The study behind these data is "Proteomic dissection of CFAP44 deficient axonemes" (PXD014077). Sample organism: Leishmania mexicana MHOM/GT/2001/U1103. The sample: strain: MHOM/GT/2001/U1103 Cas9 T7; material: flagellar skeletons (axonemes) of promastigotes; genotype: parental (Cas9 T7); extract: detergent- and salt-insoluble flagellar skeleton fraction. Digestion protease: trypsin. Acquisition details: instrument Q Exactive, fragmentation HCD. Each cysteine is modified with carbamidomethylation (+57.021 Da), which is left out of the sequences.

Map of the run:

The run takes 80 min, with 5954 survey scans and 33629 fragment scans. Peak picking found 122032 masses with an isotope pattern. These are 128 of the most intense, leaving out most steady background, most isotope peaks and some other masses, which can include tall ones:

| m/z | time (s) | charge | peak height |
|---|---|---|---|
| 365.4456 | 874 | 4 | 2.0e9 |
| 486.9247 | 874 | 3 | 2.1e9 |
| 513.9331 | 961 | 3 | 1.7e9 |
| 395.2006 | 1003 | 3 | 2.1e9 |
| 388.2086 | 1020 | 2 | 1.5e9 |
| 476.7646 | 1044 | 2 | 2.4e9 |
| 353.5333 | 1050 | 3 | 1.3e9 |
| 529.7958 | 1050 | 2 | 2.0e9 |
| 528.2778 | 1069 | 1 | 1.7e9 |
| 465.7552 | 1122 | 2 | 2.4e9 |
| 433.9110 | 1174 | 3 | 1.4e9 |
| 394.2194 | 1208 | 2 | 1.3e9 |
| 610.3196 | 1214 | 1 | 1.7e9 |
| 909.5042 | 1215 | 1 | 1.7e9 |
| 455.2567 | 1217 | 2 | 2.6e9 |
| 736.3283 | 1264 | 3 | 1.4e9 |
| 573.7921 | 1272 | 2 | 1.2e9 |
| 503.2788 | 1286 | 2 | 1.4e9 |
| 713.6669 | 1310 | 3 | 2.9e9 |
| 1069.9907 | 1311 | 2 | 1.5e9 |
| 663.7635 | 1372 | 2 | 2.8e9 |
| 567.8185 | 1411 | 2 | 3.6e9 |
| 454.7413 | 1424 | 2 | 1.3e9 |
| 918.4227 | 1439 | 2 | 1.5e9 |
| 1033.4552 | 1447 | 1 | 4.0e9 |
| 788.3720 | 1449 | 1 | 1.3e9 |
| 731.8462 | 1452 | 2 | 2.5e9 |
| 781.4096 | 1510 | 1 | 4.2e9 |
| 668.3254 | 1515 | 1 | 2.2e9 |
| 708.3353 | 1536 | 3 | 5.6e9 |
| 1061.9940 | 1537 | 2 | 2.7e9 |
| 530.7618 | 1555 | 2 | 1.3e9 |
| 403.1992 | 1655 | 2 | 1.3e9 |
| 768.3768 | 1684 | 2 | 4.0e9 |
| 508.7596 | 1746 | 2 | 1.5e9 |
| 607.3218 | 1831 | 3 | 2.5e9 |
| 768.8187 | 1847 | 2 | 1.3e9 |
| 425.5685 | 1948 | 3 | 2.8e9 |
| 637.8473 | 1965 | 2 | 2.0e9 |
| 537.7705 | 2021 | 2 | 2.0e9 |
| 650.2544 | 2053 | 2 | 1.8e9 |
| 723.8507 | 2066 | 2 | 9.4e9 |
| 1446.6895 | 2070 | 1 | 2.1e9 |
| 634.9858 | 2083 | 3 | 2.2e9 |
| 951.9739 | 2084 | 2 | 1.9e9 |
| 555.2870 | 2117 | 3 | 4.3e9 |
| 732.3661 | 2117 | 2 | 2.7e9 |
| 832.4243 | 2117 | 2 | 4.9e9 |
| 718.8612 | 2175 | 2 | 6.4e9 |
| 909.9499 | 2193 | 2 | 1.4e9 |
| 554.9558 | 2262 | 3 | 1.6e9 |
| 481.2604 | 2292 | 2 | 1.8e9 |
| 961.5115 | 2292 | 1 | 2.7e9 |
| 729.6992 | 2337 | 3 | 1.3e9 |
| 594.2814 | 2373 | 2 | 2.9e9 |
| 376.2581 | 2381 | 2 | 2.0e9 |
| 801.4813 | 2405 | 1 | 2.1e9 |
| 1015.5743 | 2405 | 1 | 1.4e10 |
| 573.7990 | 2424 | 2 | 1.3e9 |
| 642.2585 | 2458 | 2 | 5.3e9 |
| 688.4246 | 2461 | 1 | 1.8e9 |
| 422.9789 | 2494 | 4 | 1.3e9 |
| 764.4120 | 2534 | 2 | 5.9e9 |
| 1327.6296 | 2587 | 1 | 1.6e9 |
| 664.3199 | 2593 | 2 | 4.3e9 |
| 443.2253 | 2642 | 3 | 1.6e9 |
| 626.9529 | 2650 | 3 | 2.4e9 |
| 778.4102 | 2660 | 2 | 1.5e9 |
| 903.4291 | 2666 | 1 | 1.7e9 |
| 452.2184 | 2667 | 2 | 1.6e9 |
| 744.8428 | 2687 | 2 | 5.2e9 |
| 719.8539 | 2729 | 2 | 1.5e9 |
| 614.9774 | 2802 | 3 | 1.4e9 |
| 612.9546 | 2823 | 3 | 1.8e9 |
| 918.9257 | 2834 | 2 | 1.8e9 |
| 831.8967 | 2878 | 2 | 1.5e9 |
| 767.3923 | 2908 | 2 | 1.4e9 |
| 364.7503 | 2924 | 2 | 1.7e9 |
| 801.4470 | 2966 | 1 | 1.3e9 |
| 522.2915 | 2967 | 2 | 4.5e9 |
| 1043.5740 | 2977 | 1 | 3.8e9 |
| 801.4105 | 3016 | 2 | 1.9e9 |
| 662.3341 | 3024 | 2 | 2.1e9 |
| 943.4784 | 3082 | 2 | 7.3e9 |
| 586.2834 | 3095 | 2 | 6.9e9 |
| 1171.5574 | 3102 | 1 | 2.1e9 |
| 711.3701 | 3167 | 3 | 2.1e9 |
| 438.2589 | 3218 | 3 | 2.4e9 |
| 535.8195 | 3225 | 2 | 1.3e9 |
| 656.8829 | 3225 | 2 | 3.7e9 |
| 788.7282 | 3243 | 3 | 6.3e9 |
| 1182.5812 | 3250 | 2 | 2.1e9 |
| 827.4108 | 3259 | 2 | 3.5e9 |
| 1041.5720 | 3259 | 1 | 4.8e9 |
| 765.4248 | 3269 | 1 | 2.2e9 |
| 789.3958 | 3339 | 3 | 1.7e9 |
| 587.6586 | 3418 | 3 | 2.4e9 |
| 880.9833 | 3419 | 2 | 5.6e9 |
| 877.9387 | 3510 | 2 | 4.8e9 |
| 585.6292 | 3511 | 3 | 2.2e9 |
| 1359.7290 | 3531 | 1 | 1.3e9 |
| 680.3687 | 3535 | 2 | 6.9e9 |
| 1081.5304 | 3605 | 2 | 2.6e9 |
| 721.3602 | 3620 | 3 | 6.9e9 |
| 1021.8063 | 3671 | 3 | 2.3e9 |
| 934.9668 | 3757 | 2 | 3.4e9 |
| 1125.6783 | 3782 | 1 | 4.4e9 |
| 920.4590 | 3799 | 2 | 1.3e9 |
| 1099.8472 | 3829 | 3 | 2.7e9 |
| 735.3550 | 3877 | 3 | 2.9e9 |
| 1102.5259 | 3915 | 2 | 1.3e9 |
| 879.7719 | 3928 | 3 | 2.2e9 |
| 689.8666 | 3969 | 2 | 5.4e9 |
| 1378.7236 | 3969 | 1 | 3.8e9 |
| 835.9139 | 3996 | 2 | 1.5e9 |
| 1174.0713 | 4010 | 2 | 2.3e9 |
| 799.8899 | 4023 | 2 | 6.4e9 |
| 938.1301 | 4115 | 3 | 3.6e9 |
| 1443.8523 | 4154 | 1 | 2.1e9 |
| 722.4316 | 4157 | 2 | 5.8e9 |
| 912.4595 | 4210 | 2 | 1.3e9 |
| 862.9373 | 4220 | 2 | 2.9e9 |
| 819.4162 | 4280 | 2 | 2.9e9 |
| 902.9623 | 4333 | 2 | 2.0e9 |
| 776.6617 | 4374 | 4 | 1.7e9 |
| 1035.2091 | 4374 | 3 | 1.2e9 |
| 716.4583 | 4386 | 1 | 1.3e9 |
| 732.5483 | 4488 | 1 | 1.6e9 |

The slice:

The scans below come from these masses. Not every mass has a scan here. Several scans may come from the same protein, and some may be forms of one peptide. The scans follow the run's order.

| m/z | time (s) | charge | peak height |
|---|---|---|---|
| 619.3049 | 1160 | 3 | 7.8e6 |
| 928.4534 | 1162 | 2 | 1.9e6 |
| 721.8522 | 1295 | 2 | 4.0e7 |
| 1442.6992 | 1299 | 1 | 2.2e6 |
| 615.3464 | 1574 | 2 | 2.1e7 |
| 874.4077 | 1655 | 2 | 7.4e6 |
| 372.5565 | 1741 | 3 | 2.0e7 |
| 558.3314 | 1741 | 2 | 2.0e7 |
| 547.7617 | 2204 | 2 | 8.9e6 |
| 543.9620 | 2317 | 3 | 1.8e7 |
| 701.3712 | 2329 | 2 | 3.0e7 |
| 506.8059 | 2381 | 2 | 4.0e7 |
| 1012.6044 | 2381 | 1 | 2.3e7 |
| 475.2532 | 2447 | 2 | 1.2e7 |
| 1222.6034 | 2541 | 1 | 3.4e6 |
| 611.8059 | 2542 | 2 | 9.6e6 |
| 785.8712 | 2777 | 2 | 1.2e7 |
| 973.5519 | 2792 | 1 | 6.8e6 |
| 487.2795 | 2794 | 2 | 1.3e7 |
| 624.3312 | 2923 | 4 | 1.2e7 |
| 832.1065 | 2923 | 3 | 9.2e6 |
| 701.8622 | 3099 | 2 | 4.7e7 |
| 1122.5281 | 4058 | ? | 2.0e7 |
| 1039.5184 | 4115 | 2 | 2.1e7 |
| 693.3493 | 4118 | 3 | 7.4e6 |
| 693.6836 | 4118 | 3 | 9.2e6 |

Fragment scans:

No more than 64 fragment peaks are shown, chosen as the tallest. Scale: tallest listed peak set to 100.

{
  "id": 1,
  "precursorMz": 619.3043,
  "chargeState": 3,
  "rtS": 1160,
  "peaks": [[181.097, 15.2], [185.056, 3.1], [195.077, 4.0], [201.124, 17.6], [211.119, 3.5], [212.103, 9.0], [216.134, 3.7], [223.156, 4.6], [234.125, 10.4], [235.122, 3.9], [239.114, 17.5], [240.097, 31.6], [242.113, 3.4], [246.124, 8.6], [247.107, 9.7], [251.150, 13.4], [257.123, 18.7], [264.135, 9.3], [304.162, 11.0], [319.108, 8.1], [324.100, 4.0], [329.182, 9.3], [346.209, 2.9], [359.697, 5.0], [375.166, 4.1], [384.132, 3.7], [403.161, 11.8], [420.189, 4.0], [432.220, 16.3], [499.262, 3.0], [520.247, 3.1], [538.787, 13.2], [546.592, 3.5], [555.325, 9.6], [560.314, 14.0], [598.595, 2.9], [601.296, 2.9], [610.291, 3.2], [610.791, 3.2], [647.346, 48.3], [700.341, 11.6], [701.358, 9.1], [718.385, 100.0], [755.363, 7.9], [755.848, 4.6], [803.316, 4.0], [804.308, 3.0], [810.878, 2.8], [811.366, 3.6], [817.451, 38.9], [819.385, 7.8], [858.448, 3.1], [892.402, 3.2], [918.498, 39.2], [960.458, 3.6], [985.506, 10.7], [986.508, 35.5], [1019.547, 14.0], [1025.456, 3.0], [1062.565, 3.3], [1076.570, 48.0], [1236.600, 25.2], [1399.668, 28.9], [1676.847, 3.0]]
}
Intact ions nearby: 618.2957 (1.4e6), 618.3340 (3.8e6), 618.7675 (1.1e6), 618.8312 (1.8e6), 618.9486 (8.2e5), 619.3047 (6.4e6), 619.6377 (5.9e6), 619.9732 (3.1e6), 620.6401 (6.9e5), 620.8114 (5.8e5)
Shortlist:
* TVQQYCGTTVASKQER [99%]
Fragment ions:
201.124,b2
216.134,int SK
257.123,int QQ
304.162,y2
319.108,int CGT
324.100,int YC
329.182,b3
359.697,y6++
420.189,int QQY
432.220,y3
538.787,y10++
560.314,y4
610.291,y11-NH3++
610.791,y11-NH3++ 13C
647.346,y5
700.341,y12++
701.358,y6-NH3
718.385,y6
755.363,y13-H2O++
755.848,y13-NH3++
817.451,y7
819.385,y14-H2O++
918.498,y8
1019.547,y9
1076.570,y10
1236.600,y11
1399.668,y12

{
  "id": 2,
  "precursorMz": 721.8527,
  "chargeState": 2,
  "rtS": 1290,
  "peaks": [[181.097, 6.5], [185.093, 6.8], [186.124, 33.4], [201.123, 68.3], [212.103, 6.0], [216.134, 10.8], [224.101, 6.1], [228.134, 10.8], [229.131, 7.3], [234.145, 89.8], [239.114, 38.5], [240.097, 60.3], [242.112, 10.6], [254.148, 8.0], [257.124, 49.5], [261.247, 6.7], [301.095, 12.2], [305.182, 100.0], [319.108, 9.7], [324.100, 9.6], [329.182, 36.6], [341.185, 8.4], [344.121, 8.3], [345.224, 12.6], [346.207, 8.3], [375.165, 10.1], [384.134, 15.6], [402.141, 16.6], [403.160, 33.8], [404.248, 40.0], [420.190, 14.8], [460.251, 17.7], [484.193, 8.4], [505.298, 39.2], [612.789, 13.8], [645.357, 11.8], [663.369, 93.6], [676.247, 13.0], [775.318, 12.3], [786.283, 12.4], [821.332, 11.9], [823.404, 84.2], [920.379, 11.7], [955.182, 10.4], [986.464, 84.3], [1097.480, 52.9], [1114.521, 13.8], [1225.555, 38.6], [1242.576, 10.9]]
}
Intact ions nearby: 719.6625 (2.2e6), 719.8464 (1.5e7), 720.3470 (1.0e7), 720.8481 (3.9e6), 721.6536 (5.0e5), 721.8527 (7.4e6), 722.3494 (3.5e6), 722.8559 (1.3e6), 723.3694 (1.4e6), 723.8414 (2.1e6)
Compared with scan 1, the neutral mass is about 413.20 Da lighter. Shared peaks include that scan's b2 and b3. Shifted by that mass: that scan's y5 to 234.145 (y2 here), y6 to 305.182 (y3 here), y7 to 404.248 (y4 here), y8 to 505.298 (y5 here), y10 to 663.369 (y7 here).
Shortlist:
* TVQQYCGTTVASK [99%]
Fragment ions:
201.123,b2
216.134,y2-H2O
228.134,int VQ
229.131,int QQ-CO
234.145,y2
257.124,int QQ
301.095,int CGT-H2O
305.182,y3
319.108,int CGT
324.100,int YC
329.182,b3
404.248,y4
420.190,int QQY
505.298,y5
612.789,y11-H2O++
645.357,y7-H2O
663.369,y7
823.404,y8
986.464,y9
1097.480,y10-NH3
1114.521,y10
1225.555,y11-NH3
1242.576,y11

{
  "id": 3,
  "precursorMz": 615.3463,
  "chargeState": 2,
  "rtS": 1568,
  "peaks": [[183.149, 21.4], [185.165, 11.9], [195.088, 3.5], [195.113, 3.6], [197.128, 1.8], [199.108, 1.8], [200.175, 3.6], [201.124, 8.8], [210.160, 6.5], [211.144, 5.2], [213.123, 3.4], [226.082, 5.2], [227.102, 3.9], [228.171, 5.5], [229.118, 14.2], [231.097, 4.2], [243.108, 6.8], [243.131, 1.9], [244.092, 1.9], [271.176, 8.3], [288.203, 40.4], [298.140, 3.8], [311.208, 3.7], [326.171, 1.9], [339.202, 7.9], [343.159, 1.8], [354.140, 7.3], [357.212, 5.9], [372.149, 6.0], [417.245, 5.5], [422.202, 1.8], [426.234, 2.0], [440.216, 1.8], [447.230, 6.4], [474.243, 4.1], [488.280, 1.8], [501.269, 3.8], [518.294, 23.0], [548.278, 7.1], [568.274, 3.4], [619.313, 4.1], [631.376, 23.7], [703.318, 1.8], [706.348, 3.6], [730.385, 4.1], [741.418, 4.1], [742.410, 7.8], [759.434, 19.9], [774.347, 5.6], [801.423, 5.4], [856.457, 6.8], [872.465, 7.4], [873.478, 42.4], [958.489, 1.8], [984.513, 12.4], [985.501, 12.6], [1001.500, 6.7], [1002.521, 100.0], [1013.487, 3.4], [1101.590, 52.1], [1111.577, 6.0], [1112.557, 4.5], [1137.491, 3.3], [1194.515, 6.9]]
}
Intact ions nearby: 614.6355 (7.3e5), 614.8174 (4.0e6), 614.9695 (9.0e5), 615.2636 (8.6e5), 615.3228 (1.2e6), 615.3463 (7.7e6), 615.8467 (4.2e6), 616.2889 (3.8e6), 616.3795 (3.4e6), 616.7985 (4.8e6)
Shortlist:
* KVENQITELR [99%]
Fragment ions:
200.175,a2
201.124,int VE-CO
210.160,b2-H2O
211.144,b2-NH3
226.082,int EN-H2O
228.171,b2
229.118,int VE
231.097,int TE
243.108,int NQ
243.131,int EL
244.092,int EN
271.176,y2-NH3
288.203,y2
339.202,b3-H2O
343.159,int VEN
354.140,int ENQ-H2O
357.212,b3
372.149,int ENQ
417.245,y3
501.269,y4-NH3
518.294,y4
631.376,y5
741.418,y6-H2O
742.410,y6-NH3
759.434,y6
856.457,y7-NH3
873.478,y7
984.513,y8-H2O
985.501,y8-NH3
1002.521,y8
1101.590,y9

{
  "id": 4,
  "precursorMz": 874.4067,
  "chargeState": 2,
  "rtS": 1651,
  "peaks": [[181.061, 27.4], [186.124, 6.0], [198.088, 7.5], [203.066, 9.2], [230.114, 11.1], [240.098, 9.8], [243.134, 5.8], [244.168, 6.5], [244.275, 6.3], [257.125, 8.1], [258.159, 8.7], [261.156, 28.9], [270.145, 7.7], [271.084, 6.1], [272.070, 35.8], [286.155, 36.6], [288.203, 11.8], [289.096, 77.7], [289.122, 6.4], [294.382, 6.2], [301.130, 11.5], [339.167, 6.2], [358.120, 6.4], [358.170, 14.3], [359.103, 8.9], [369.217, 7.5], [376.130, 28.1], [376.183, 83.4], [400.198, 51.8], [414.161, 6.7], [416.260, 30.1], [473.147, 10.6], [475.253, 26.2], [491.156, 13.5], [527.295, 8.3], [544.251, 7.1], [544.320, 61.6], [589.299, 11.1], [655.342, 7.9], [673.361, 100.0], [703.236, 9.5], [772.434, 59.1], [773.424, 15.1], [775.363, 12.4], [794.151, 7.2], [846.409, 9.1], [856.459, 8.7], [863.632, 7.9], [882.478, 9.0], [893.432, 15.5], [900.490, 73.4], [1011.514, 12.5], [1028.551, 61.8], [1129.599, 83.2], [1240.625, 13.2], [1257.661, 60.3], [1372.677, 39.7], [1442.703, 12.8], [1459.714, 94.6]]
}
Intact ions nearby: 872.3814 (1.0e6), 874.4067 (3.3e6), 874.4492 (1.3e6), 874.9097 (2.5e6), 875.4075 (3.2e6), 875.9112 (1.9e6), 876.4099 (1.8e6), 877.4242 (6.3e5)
Shortlist:
* CQSDQTQQVEQQLR [99%]
Fragment ions:
203.066,int SD
230.114,int QT
257.125,int QQ
271.084,b2-H2O
272.070,b2-NH3
288.203,y2
289.096,b2
358.120,b3-H2O
358.170,int QTQ
359.103,b3-NH3
376.130,b3
416.260,y3
473.147,b4-H2O
491.156,b4
527.295,y4-NH3
544.320,y4
655.342,y5-H2O
673.361,y5
703.236,b6-NH3
772.434,y6
882.478,y7-H2O
900.490,y7
1011.514,y8-NH3
1028.551,y8
1129.599,y9
1240.625,y10-NH3
1257.661,y10
1372.677,y11
1442.703,y12-NH3
1459.714,y12

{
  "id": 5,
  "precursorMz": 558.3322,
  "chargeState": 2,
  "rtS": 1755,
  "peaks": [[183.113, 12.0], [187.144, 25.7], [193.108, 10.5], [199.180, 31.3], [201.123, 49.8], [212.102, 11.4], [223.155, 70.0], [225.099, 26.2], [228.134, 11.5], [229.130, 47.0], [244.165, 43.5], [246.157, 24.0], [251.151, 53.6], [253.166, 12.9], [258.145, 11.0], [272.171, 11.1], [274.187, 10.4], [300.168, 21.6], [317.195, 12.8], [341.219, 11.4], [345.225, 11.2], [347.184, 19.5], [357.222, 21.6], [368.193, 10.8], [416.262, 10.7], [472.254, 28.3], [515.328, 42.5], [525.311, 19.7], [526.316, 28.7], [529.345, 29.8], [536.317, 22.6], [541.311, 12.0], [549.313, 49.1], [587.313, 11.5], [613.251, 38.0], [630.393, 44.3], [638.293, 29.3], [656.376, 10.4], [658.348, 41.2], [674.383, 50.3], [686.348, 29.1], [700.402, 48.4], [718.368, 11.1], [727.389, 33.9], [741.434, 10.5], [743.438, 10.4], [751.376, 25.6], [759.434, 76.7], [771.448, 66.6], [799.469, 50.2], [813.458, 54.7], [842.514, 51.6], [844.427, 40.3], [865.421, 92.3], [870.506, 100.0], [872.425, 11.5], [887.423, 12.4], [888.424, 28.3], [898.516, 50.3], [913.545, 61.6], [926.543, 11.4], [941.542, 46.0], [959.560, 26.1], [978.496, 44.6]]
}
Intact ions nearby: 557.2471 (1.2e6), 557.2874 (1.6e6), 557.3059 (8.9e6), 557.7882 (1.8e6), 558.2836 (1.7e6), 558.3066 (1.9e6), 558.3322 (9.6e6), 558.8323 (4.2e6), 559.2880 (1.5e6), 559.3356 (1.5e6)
Shortlist:
* SLRETLVAAR [99%]
Fragment ions:
183.113,b2-H2O
201.123,b2
229.130,y2-NH3
246.157,y2
300.168,y3-NH3
317.195,y3
357.222,b3
416.262,y4
529.345,y5
587.313,b5
630.393,y6
700.402,b6
741.434,y7-H2O
759.434,y7
799.469,b7
842.514,a8
870.506,b8
898.516,y8-NH3
913.545,a9
941.542,b9

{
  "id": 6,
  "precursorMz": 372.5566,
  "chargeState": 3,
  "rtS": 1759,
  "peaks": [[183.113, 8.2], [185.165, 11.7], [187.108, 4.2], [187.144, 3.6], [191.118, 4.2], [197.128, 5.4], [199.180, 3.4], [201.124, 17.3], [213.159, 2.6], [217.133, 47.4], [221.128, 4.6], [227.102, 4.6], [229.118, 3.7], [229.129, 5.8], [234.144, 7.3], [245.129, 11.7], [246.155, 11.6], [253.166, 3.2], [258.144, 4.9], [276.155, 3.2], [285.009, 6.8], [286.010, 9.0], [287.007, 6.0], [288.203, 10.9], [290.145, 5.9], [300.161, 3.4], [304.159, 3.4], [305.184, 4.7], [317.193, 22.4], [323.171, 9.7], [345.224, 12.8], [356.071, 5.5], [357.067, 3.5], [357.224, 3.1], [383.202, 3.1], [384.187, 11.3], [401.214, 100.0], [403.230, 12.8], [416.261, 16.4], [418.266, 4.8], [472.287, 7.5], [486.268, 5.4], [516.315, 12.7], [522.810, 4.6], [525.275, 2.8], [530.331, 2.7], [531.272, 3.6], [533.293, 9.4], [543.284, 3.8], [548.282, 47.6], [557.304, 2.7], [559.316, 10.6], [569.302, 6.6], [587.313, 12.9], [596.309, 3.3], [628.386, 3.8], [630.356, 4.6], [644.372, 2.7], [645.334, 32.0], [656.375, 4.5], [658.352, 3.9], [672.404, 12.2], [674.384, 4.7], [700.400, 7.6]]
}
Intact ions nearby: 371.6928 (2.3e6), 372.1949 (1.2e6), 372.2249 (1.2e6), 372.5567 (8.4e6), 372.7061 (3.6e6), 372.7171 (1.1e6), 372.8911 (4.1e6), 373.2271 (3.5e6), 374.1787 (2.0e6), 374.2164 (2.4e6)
The same neutral mass as scan 5, in a different charge state and at about the same time. The peaks in common include scan 5's b2, b3, b5, b6, y2, y3 and y4.
Shortlist:
* SLRETLVAAR [98%]
Fragment ions:
183.113,b2-H2O
201.124,b2
229.129,y2-NH3
246.155,y2
317.193,y3
357.224,b3
416.261,y4
486.268,b4
559.316,a5
569.302,b5-H2O
587.313,b5
672.404,a6
700.400,b6

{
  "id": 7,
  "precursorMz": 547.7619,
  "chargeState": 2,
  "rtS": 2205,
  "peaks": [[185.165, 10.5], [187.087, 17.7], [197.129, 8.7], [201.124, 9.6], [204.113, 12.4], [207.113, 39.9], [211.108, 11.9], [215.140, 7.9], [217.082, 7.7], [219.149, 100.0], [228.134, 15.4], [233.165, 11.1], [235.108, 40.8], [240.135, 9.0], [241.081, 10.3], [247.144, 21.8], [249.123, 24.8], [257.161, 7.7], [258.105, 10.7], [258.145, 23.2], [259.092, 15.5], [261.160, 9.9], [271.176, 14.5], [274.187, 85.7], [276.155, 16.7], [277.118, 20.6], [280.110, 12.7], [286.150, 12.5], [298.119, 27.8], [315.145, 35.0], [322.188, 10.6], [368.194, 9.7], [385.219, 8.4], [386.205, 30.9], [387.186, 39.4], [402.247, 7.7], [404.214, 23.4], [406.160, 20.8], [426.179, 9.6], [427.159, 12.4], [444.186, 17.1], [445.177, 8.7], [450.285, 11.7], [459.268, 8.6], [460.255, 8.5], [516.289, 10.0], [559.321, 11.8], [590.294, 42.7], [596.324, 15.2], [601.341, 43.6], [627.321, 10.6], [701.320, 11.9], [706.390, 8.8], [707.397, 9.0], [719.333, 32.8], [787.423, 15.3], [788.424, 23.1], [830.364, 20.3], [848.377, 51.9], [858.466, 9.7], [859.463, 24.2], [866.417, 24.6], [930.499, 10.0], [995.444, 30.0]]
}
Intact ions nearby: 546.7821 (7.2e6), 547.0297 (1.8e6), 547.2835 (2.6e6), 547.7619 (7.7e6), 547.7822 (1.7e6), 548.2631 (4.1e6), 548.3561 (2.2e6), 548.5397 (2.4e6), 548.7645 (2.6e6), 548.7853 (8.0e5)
Shortlist:
* VFEEWQEK [99%]
Fragment ions:
219.149,a2
247.144,b2
258.145,y2-H2O
276.155,y2
386.205,y3-H2O
387.186,y3-NH3
404.214,y3
406.160,int FEE
426.179,int EWQ-H2O
444.186,int EWQ
590.294,y4
701.320,y5-H2O
719.333,y5
830.364,y6-H2O
848.377,y6
995.444,y7

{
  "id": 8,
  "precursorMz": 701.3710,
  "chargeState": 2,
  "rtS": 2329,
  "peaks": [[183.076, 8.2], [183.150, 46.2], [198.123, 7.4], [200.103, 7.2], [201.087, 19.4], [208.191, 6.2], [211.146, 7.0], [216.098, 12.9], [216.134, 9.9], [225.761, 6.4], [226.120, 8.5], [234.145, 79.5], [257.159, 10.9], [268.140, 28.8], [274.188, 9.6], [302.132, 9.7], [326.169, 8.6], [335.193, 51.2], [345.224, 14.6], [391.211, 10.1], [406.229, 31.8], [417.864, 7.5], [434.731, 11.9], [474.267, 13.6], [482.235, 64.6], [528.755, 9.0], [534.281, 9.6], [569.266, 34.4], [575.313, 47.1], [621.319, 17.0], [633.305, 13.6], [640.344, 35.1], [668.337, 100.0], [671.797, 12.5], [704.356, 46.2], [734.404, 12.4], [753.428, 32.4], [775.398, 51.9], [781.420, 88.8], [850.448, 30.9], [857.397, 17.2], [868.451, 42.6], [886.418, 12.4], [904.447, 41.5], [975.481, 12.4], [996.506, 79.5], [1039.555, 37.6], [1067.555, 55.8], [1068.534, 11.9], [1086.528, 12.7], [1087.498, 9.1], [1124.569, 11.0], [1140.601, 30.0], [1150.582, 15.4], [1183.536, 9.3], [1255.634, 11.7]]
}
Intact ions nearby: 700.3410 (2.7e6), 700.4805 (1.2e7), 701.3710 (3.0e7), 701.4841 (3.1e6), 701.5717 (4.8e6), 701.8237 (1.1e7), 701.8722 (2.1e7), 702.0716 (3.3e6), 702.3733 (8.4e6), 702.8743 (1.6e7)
Shortlist:
* (-17.03)-QRVDSVLSQATSK [99%]
Fragment ions:
200.103,int QA
216.098,int SQ
216.134,y2-H2O
234.145,y2
268.140,b2
302.132,int VDS
335.193,y3
391.211,b7++
406.229,y4
434.731,b8++
482.235,b4
534.281,y5
569.266,b5
621.319,y6
640.344,a6
668.337,b6
734.404,y7
753.428,a7
781.420,b7
850.448,b8-H2O
868.451,b8
996.506,b9
1039.555,a10
1067.555,b10
1150.582,b11-H2O
1255.634,b12

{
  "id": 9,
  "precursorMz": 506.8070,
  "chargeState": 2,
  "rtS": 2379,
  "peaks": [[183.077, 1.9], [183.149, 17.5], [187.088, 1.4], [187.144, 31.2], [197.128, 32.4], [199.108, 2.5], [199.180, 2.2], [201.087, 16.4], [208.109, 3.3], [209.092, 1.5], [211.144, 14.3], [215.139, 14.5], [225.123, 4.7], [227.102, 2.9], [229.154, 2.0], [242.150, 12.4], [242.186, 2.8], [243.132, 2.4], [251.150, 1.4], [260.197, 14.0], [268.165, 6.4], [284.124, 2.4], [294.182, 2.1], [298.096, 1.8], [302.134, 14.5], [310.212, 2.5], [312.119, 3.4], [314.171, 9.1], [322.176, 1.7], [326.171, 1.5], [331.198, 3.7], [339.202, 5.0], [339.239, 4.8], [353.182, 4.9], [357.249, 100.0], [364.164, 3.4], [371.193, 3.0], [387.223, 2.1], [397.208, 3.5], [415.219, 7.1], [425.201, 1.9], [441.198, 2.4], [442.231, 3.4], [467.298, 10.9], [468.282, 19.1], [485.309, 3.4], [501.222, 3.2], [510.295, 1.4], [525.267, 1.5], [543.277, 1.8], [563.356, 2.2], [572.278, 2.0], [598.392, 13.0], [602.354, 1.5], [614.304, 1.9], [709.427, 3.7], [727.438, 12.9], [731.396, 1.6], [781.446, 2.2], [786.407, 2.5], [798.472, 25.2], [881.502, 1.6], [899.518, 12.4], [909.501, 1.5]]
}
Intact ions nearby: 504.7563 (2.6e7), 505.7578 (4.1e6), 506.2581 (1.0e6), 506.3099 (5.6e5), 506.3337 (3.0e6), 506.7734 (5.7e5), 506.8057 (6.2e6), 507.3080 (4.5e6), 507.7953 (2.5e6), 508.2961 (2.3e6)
Shortlist:
* LTAELQPLK [99%]
Fragment ions:
183.077,int AE-H2O
183.149,int PL-CO
187.144,a2
197.128,b2-H2O
201.087,int AE
211.144,int PL
215.139,b2
225.123,int EL-H2O
242.150,int LQ
242.186,y2-H2O
243.132,int EL
260.197,y2
268.165,b3-H2O
284.124,int TAE-H2O
302.134,int TAE
314.171,int AEL
339.202,int LQP
339.239,y3-H2O
353.182,int ELQ-H2O
357.249,y3
371.193,int ELQ
387.223,a4
397.208,b4-H2O
415.219,b4
442.231,int AELQ
467.298,y4-H2O
468.282,y4-NH3
485.309,y4
510.295,b5-H2O
598.392,y5
709.427,y6-H2O
727.438,y6
781.446,y7-NH3
798.472,y7
881.502,y8-H2O
899.518,y8

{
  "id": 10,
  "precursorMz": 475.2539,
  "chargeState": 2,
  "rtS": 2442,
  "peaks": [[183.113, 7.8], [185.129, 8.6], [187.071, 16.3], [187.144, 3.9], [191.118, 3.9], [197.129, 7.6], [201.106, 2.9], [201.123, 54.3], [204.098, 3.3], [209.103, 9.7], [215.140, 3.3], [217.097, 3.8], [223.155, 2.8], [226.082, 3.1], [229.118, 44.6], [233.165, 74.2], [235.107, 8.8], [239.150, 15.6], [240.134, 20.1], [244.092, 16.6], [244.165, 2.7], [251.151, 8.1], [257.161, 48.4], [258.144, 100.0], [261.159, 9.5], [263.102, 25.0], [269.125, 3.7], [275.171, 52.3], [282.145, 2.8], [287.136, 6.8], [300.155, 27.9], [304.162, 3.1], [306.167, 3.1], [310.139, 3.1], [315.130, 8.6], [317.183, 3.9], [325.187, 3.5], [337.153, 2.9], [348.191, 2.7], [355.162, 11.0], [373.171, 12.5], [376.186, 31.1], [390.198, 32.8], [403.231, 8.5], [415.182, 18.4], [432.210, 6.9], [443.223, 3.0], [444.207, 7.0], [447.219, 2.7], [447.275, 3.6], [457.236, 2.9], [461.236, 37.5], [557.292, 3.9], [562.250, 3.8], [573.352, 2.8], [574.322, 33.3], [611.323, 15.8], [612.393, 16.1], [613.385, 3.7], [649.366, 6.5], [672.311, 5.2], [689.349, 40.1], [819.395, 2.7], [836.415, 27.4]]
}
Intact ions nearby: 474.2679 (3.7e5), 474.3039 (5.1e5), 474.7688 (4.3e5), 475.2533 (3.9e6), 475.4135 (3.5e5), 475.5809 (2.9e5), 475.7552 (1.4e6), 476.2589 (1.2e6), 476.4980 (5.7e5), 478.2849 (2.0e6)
Shortlist:
* IFDLADQK [99%]
Fragment ions:
185.129,int LA
187.071,int AD
201.123,int DL-CO
229.118,int DL
233.165,a2
235.107,int FD-CO
244.092,int DQ
257.161,y2-H2O
258.144,y2-NH3
261.159,b2
263.102,int FD
275.171,y2
300.155,int DLA
315.130,int ADQ
348.191,a3
373.171,y3-NH3
376.186,b3
390.198,y3
415.182,int DLAD
443.223,y4-H2O
444.207,y4-NH3
461.236,y4
557.292,y5-NH3
574.322,y5
689.349,y6
819.395,y7-NH3
836.415,y7

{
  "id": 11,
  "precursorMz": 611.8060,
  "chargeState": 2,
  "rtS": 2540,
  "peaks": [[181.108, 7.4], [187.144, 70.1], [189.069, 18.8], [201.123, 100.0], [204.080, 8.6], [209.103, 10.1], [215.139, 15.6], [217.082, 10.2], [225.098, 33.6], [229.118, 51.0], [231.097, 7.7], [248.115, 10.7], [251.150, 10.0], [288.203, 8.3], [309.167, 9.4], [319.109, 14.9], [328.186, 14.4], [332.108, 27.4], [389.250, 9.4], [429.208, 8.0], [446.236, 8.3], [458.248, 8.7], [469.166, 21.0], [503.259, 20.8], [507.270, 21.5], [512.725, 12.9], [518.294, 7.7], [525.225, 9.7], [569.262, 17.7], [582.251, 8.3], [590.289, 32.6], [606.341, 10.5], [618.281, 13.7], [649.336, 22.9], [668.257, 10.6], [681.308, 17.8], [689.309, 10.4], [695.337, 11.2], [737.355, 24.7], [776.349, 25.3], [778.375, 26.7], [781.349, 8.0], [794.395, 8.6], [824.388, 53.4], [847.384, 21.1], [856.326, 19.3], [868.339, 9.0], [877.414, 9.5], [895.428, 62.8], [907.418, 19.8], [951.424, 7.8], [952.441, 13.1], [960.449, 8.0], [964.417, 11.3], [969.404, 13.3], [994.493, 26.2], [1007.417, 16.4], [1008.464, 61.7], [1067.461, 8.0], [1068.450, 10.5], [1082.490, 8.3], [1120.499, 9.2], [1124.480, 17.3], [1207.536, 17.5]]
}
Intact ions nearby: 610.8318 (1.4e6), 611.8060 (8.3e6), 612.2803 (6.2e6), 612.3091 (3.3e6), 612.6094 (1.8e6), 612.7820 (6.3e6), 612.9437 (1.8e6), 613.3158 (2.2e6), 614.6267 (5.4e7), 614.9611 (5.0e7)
Shortlist:
* DIVASFSGPSSR [99%]
Fragment ions:
201.123,a2
229.118,b2
328.186,b3
429.208,y4-NH3
446.236,y4
503.259,y5
590.289,y6
737.355,y7
824.388,y8
877.414,y9-H2O
895.428,y9
994.493,y10

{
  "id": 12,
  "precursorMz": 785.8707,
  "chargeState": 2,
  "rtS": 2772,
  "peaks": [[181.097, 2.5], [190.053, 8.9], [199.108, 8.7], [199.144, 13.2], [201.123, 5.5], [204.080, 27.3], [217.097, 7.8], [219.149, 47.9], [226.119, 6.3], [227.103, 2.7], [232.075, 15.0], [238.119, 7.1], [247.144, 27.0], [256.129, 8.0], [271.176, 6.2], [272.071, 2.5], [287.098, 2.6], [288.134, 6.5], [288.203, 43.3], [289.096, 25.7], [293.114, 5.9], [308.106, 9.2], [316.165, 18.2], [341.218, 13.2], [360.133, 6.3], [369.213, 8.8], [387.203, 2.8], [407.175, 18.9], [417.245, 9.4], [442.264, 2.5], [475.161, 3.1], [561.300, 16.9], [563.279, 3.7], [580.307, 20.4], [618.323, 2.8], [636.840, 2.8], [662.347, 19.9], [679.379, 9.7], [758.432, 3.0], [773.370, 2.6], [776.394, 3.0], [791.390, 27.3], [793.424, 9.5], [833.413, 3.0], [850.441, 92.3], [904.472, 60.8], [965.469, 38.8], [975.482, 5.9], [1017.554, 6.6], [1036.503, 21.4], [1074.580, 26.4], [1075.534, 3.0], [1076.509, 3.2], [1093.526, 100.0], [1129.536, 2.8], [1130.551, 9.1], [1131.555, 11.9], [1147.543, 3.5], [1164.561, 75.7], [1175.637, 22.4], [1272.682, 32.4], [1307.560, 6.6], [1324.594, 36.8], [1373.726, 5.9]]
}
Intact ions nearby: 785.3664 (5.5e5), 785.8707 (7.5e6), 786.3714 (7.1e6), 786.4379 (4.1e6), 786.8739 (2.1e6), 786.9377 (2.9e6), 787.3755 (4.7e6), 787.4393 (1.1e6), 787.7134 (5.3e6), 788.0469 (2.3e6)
Shortlist:
* VFCAGADGNVYELR [99%]
Fragment ions:
204.080,int CA-CO
219.149,a2
232.075,int CA
247.144,b2
271.176,y2-NH3
287.098,int DGN
288.203,y2
289.096,int CAG
293.114,int YE
308.106,int FC
360.133,int CAGA
407.175,b3
417.245,y3
563.279,y4-NH3
580.307,y4
662.347,y5-NH3
679.379,y5
776.394,y6-NH3
793.424,y6
833.413,y7-NH3
850.441,y7
965.469,y8
1036.503,y9
1076.509,y10-NH3
1093.526,y10
1147.543,y11-NH3
1164.561,y11
1307.560,y12-NH3
1324.594,y12
Likely interfering peptide: VVTPTGIIETPTTSR, 2+, precursor 786.44. Ions: b2 199.144, y5 561.300, y7 791.390, y8 904.472, y9 1017.554, y10 1074.580, y12 1272.682, y13 1373.726

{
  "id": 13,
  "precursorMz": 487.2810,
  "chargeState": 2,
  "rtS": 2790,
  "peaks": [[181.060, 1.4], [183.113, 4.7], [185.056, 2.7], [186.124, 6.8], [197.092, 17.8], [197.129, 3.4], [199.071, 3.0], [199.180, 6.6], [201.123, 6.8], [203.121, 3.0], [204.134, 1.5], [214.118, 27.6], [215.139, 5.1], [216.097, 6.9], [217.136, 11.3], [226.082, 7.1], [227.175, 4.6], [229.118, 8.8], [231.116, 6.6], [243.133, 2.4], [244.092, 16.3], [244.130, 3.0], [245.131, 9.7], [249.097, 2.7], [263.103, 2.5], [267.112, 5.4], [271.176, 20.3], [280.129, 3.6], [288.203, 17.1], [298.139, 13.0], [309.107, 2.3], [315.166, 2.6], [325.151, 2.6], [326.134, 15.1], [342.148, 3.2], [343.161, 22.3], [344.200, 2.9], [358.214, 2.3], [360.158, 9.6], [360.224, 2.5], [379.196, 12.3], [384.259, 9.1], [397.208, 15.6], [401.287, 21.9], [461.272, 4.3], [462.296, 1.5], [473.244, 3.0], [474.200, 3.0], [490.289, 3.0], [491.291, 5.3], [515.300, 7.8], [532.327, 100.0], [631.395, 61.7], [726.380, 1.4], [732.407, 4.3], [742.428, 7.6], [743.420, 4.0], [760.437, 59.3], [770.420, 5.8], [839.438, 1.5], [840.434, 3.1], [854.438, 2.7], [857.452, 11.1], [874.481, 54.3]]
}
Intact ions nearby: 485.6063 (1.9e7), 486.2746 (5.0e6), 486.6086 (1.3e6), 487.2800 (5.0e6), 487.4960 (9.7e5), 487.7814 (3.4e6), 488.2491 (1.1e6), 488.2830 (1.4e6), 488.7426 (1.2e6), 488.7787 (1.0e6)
Shortlist:
* VNEVMLLR [99%]
Fragment ions:
186.124,a2
197.092,b2-NH3
199.180,int LL-CO
201.123,int EV-CO
203.121,int VM-CO
214.118,b2
216.097,int NE-CO
217.136,int ML-CO
226.082,int NE-H2O
227.175,int LL
229.118,int EV
231.116,int VM
244.092,int NE
245.131,int ML
271.176,y2-NH3
288.203,y2
315.166,a3
325.151,b3-H2O
326.134,b3-NH3
342.148,int EVM-H2O
343.161,b3
344.200,int VML
358.214,int MLL
360.158,int EVM
384.259,y3-NH3
401.287,y3
473.244,int EVML
474.200,int NEVM
515.300,y4-NH3
532.327,y4
631.395,y5
742.428,y6-H2O
760.437,y6
857.452,y7-NH3
874.481,y7

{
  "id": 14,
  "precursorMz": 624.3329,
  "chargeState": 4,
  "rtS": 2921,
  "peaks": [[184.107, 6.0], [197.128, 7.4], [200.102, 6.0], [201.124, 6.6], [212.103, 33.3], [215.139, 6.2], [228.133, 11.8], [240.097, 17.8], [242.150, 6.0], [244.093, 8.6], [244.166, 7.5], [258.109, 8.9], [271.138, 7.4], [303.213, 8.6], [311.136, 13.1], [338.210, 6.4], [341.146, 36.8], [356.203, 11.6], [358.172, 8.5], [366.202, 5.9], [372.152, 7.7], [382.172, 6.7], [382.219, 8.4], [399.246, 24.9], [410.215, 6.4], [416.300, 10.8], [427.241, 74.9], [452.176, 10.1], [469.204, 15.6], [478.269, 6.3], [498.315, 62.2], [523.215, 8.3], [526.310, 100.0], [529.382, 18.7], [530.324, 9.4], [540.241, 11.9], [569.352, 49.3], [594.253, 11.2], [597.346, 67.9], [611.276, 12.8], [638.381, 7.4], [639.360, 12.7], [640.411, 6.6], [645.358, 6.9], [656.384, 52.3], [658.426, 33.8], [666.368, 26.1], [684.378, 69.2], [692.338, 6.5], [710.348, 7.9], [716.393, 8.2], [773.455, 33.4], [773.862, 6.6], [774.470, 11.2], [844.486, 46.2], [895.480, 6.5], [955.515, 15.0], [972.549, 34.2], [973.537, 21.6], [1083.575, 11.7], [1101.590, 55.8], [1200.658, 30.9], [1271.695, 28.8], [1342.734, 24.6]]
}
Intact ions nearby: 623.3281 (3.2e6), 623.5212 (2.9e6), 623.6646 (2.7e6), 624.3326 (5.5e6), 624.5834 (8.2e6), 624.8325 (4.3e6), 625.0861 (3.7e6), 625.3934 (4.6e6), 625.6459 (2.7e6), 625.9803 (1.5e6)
Shortlist:
* RAAGAVASPNEQAAVEQADELLRK [99%]
Fragment ions:
184.107,int PN-CO
200.102,int QA
212.103,int PN
228.133,int GAV
240.097,int EQ-H2O
242.150,int AVA
244.093,int NE
258.109,int EQ
271.138,int QAA
303.213,y2
341.146,int PNE
356.203,b4
372.152,int NEQ
399.246,a5
410.215,b5-NH3
416.300,y3
427.241,b5
469.204,int PNEQ
478.269,y8-NH3++
498.315,a6
526.310,b6
529.382,y4
540.241,int PNEQA
569.352,a7
597.346,b7
611.276,int PNEQAA
640.411,y5-H2O
656.384,a8
658.426,y5
666.368,b8-H2O
684.378,b8
773.455,y6
844.486,y7
895.480,b10
955.515,y8-NH3
972.549,y8
1083.575,y9-H2O
1101.590,y9
1200.658,y10
1271.695,y11
1342.734,y12

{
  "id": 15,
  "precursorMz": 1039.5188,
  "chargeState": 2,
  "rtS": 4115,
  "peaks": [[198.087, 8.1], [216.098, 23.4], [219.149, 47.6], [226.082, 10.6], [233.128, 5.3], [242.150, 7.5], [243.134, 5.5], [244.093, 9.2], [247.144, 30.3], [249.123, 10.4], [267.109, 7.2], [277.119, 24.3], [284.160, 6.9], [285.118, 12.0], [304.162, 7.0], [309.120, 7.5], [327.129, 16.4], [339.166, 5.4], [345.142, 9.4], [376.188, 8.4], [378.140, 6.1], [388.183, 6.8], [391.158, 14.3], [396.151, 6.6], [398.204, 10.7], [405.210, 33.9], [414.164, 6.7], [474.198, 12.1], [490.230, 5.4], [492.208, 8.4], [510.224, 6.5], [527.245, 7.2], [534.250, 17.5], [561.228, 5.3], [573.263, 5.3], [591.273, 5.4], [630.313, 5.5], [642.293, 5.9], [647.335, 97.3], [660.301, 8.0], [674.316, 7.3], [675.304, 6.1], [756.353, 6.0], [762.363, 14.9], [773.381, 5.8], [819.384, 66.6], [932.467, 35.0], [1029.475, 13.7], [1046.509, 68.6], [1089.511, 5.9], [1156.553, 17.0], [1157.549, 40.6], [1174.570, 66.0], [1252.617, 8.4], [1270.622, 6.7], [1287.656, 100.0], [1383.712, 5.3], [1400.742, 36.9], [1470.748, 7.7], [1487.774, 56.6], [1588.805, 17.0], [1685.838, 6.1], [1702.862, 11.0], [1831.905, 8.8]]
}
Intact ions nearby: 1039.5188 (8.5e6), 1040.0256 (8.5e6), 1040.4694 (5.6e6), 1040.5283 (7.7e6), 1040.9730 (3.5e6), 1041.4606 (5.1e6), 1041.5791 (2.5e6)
Shortlist:
* VFENTSLLQNLGDLETER [90%]
Fragment ions:
198.087,int NT-H2O
216.098,int NT
219.149,a2
226.082,int EN-H2O
242.150,int LQ
243.134,int LE
244.093,int EN
247.144,b2
249.123,int FE-CO
277.119,int FE
304.162,y2
327.129,int ENT-H2O
345.142,int ENT
376.188,b3
388.183,y3-NH3
405.210,y3
490.230,b4
492.208,int FENT
534.250,y4
573.263,b5-H2O
591.273,b5
630.313,y5-NH3
647.335,y5
660.301,b6-H2O
762.363,y6
773.381,b7-H2O
819.384,y7
932.467,y8
1029.475,y9-NH3
1046.509,y9
1156.553,y10-H2O
1157.549,y10-NH3
1174.570,y10
1270.622,y11-NH3
1287.656,y11
1383.712,y12-NH3
1400.742,y12
1470.748,y13-NH3
1487.774,y13
1588.805,y14
1685.838,y15-NH3
1702.862,y15
1831.905,y16

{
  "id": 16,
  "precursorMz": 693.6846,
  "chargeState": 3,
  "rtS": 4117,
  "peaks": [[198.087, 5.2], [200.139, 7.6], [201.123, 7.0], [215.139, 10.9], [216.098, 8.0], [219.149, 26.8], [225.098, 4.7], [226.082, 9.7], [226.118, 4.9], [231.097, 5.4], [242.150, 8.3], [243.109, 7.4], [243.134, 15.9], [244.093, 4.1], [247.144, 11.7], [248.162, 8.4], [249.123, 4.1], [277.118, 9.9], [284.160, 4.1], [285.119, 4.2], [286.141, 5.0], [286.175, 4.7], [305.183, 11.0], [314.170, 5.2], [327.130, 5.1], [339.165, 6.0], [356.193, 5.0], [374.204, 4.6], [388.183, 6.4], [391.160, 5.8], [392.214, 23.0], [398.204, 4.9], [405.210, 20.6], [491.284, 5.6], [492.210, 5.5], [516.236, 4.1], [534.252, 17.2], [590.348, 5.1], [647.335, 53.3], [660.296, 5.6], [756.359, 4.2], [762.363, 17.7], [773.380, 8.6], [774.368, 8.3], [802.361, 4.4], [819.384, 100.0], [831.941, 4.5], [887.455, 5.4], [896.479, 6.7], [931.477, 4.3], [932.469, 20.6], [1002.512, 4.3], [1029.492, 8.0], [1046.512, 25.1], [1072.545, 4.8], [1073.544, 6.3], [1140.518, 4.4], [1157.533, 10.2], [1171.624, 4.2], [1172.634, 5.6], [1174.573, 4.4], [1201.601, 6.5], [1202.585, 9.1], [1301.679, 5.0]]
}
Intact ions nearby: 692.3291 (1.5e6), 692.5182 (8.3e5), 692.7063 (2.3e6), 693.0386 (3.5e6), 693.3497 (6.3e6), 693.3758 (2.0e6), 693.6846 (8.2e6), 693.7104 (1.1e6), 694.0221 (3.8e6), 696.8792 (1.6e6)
Shortlist:
* VFENTSLLQNLGDLETER via the M+1 peak [98%]
Fragment ions:
198.087,int NT-H2O
201.123,int SL
215.139,int LE-CO
216.098,int NT
219.149,a2
226.082,int EN-H2O
231.097,int ET
242.150,int LQ
243.109,int QN
243.134,int LE
244.093,int EN
247.144,b2
249.123,int FE-CO
277.118,int FE
286.141,int LGD
356.193,int LQN
388.183,y3-NH3
391.160,int FEN
405.210,y3
492.210,int FENT
534.252,y4
647.335,y5
660.296,b6-H2O
762.363,y6
773.380,b7-H2O
774.368,b7-NH3
802.361,y7-NH3
819.384,y7
887.455,b8-NH3
932.469,y8
1029.492,y9-NH3
1046.512,y9
1157.533,y10-NH3
1174.573,y10

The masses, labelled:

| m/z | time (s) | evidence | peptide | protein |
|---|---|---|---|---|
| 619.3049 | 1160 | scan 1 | TVQQYCGTTVASKQER | Uncharacterized protein (E9APZ1) |
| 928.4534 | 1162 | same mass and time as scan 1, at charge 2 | TVQQYCGTTVASKQER | Uncharacterized protein (E9APZ1) |
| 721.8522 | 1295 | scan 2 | TVQQYCGTTVASK | Uncharacterized protein (E9APZ1) |
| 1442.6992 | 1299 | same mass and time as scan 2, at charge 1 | TVQQYCGTTVASK | Uncharacterized protein (E9APZ1) |
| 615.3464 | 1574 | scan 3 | KVENQITELR | Uncharacterized protein (E9APZ1) |
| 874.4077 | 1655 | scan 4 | CQSDQTQQVEQQLR | Nuclear pore complex protein (NUP155) (E9AUC5) |
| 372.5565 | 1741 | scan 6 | SLRETLVAAR | Nuclear pore complex protein (NUP155) (E9AUC5) |
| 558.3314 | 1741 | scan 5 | SLRETLVAAR | Nuclear pore complex protein (NUP155) (E9AUC5) |
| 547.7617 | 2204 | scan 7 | VFEEWQEK | Uncharacterized protein (E9APZ1) |
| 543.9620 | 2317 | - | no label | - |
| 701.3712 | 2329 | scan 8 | (-17.03)-QRVDSVLSQATSK | Uncharacterized protein (E9APZ1) |
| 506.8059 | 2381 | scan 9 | LTAELQPLK | Uncharacterized protein (E9APZ1) |
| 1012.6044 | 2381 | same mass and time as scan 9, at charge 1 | LTAELQPLK | Uncharacterized protein (E9APZ1) |
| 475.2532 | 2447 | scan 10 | IFDLADQK | Uncharacterized protein (E9APZ1) |
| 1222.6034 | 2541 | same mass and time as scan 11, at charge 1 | DIVASFSGPSSR | Nuclear pore complex protein (NUP155) (E9AUC5) |
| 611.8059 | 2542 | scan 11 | DIVASFSGPSSR | Nuclear pore complex protein (NUP155) (E9AUC5) |
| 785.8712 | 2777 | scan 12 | VFCAGADGNVYELR | Nuclear pore complex protein (NUP155) (E9AUC5) |
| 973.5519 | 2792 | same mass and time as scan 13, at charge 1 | VNEVMLLR | Uncharacterized protein (E9APZ1) |
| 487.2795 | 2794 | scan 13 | VNEVMLLR | Uncharacterized protein (E9APZ1) |
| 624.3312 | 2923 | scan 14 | RAAGAVASPNEQAAVEQADELLRK | Nuclear pore complex protein (NUP155) (E9AUC5) |
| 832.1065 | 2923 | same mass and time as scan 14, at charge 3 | RAAGAVASPNEQAAVEQADELLRK | Nuclear pore complex protein (NUP155) (E9AUC5) |
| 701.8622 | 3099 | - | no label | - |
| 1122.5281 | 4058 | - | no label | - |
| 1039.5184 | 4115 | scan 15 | VFENTSLLQNLGDLETER | Uncharacterized protein (E9APZ1) |
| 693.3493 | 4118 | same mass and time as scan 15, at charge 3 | VFENTSLLQNLGDLETER | Uncharacterized protein (E9APZ1) |
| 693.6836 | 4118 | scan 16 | VFENTSLLQNLGDLETER via the M+1 peak | Uncharacterized protein (E9APZ1) |

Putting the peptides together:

- Scans 1, 2, 3, 7, 8, 9, 10, 13, 15 and 16: 9 peptides of Uncharacterized protein (LMXM_14_1430, E9APZ1). These scans cover residues 1567-1574, 1584-1592, 1601-1616, 1655-1664 and 1671-1717 of its 1754 residues.
- Scans 4, 5, 6, 11, 12 and 14: 5 peptides of Nuclear pore complex protein (NUP155) (LMXM_36_6890, E9AUC5). These scans cover residues 194-207, 416-427, 951-960, 1031-1044 and 1272-1295 of its 1306 residues.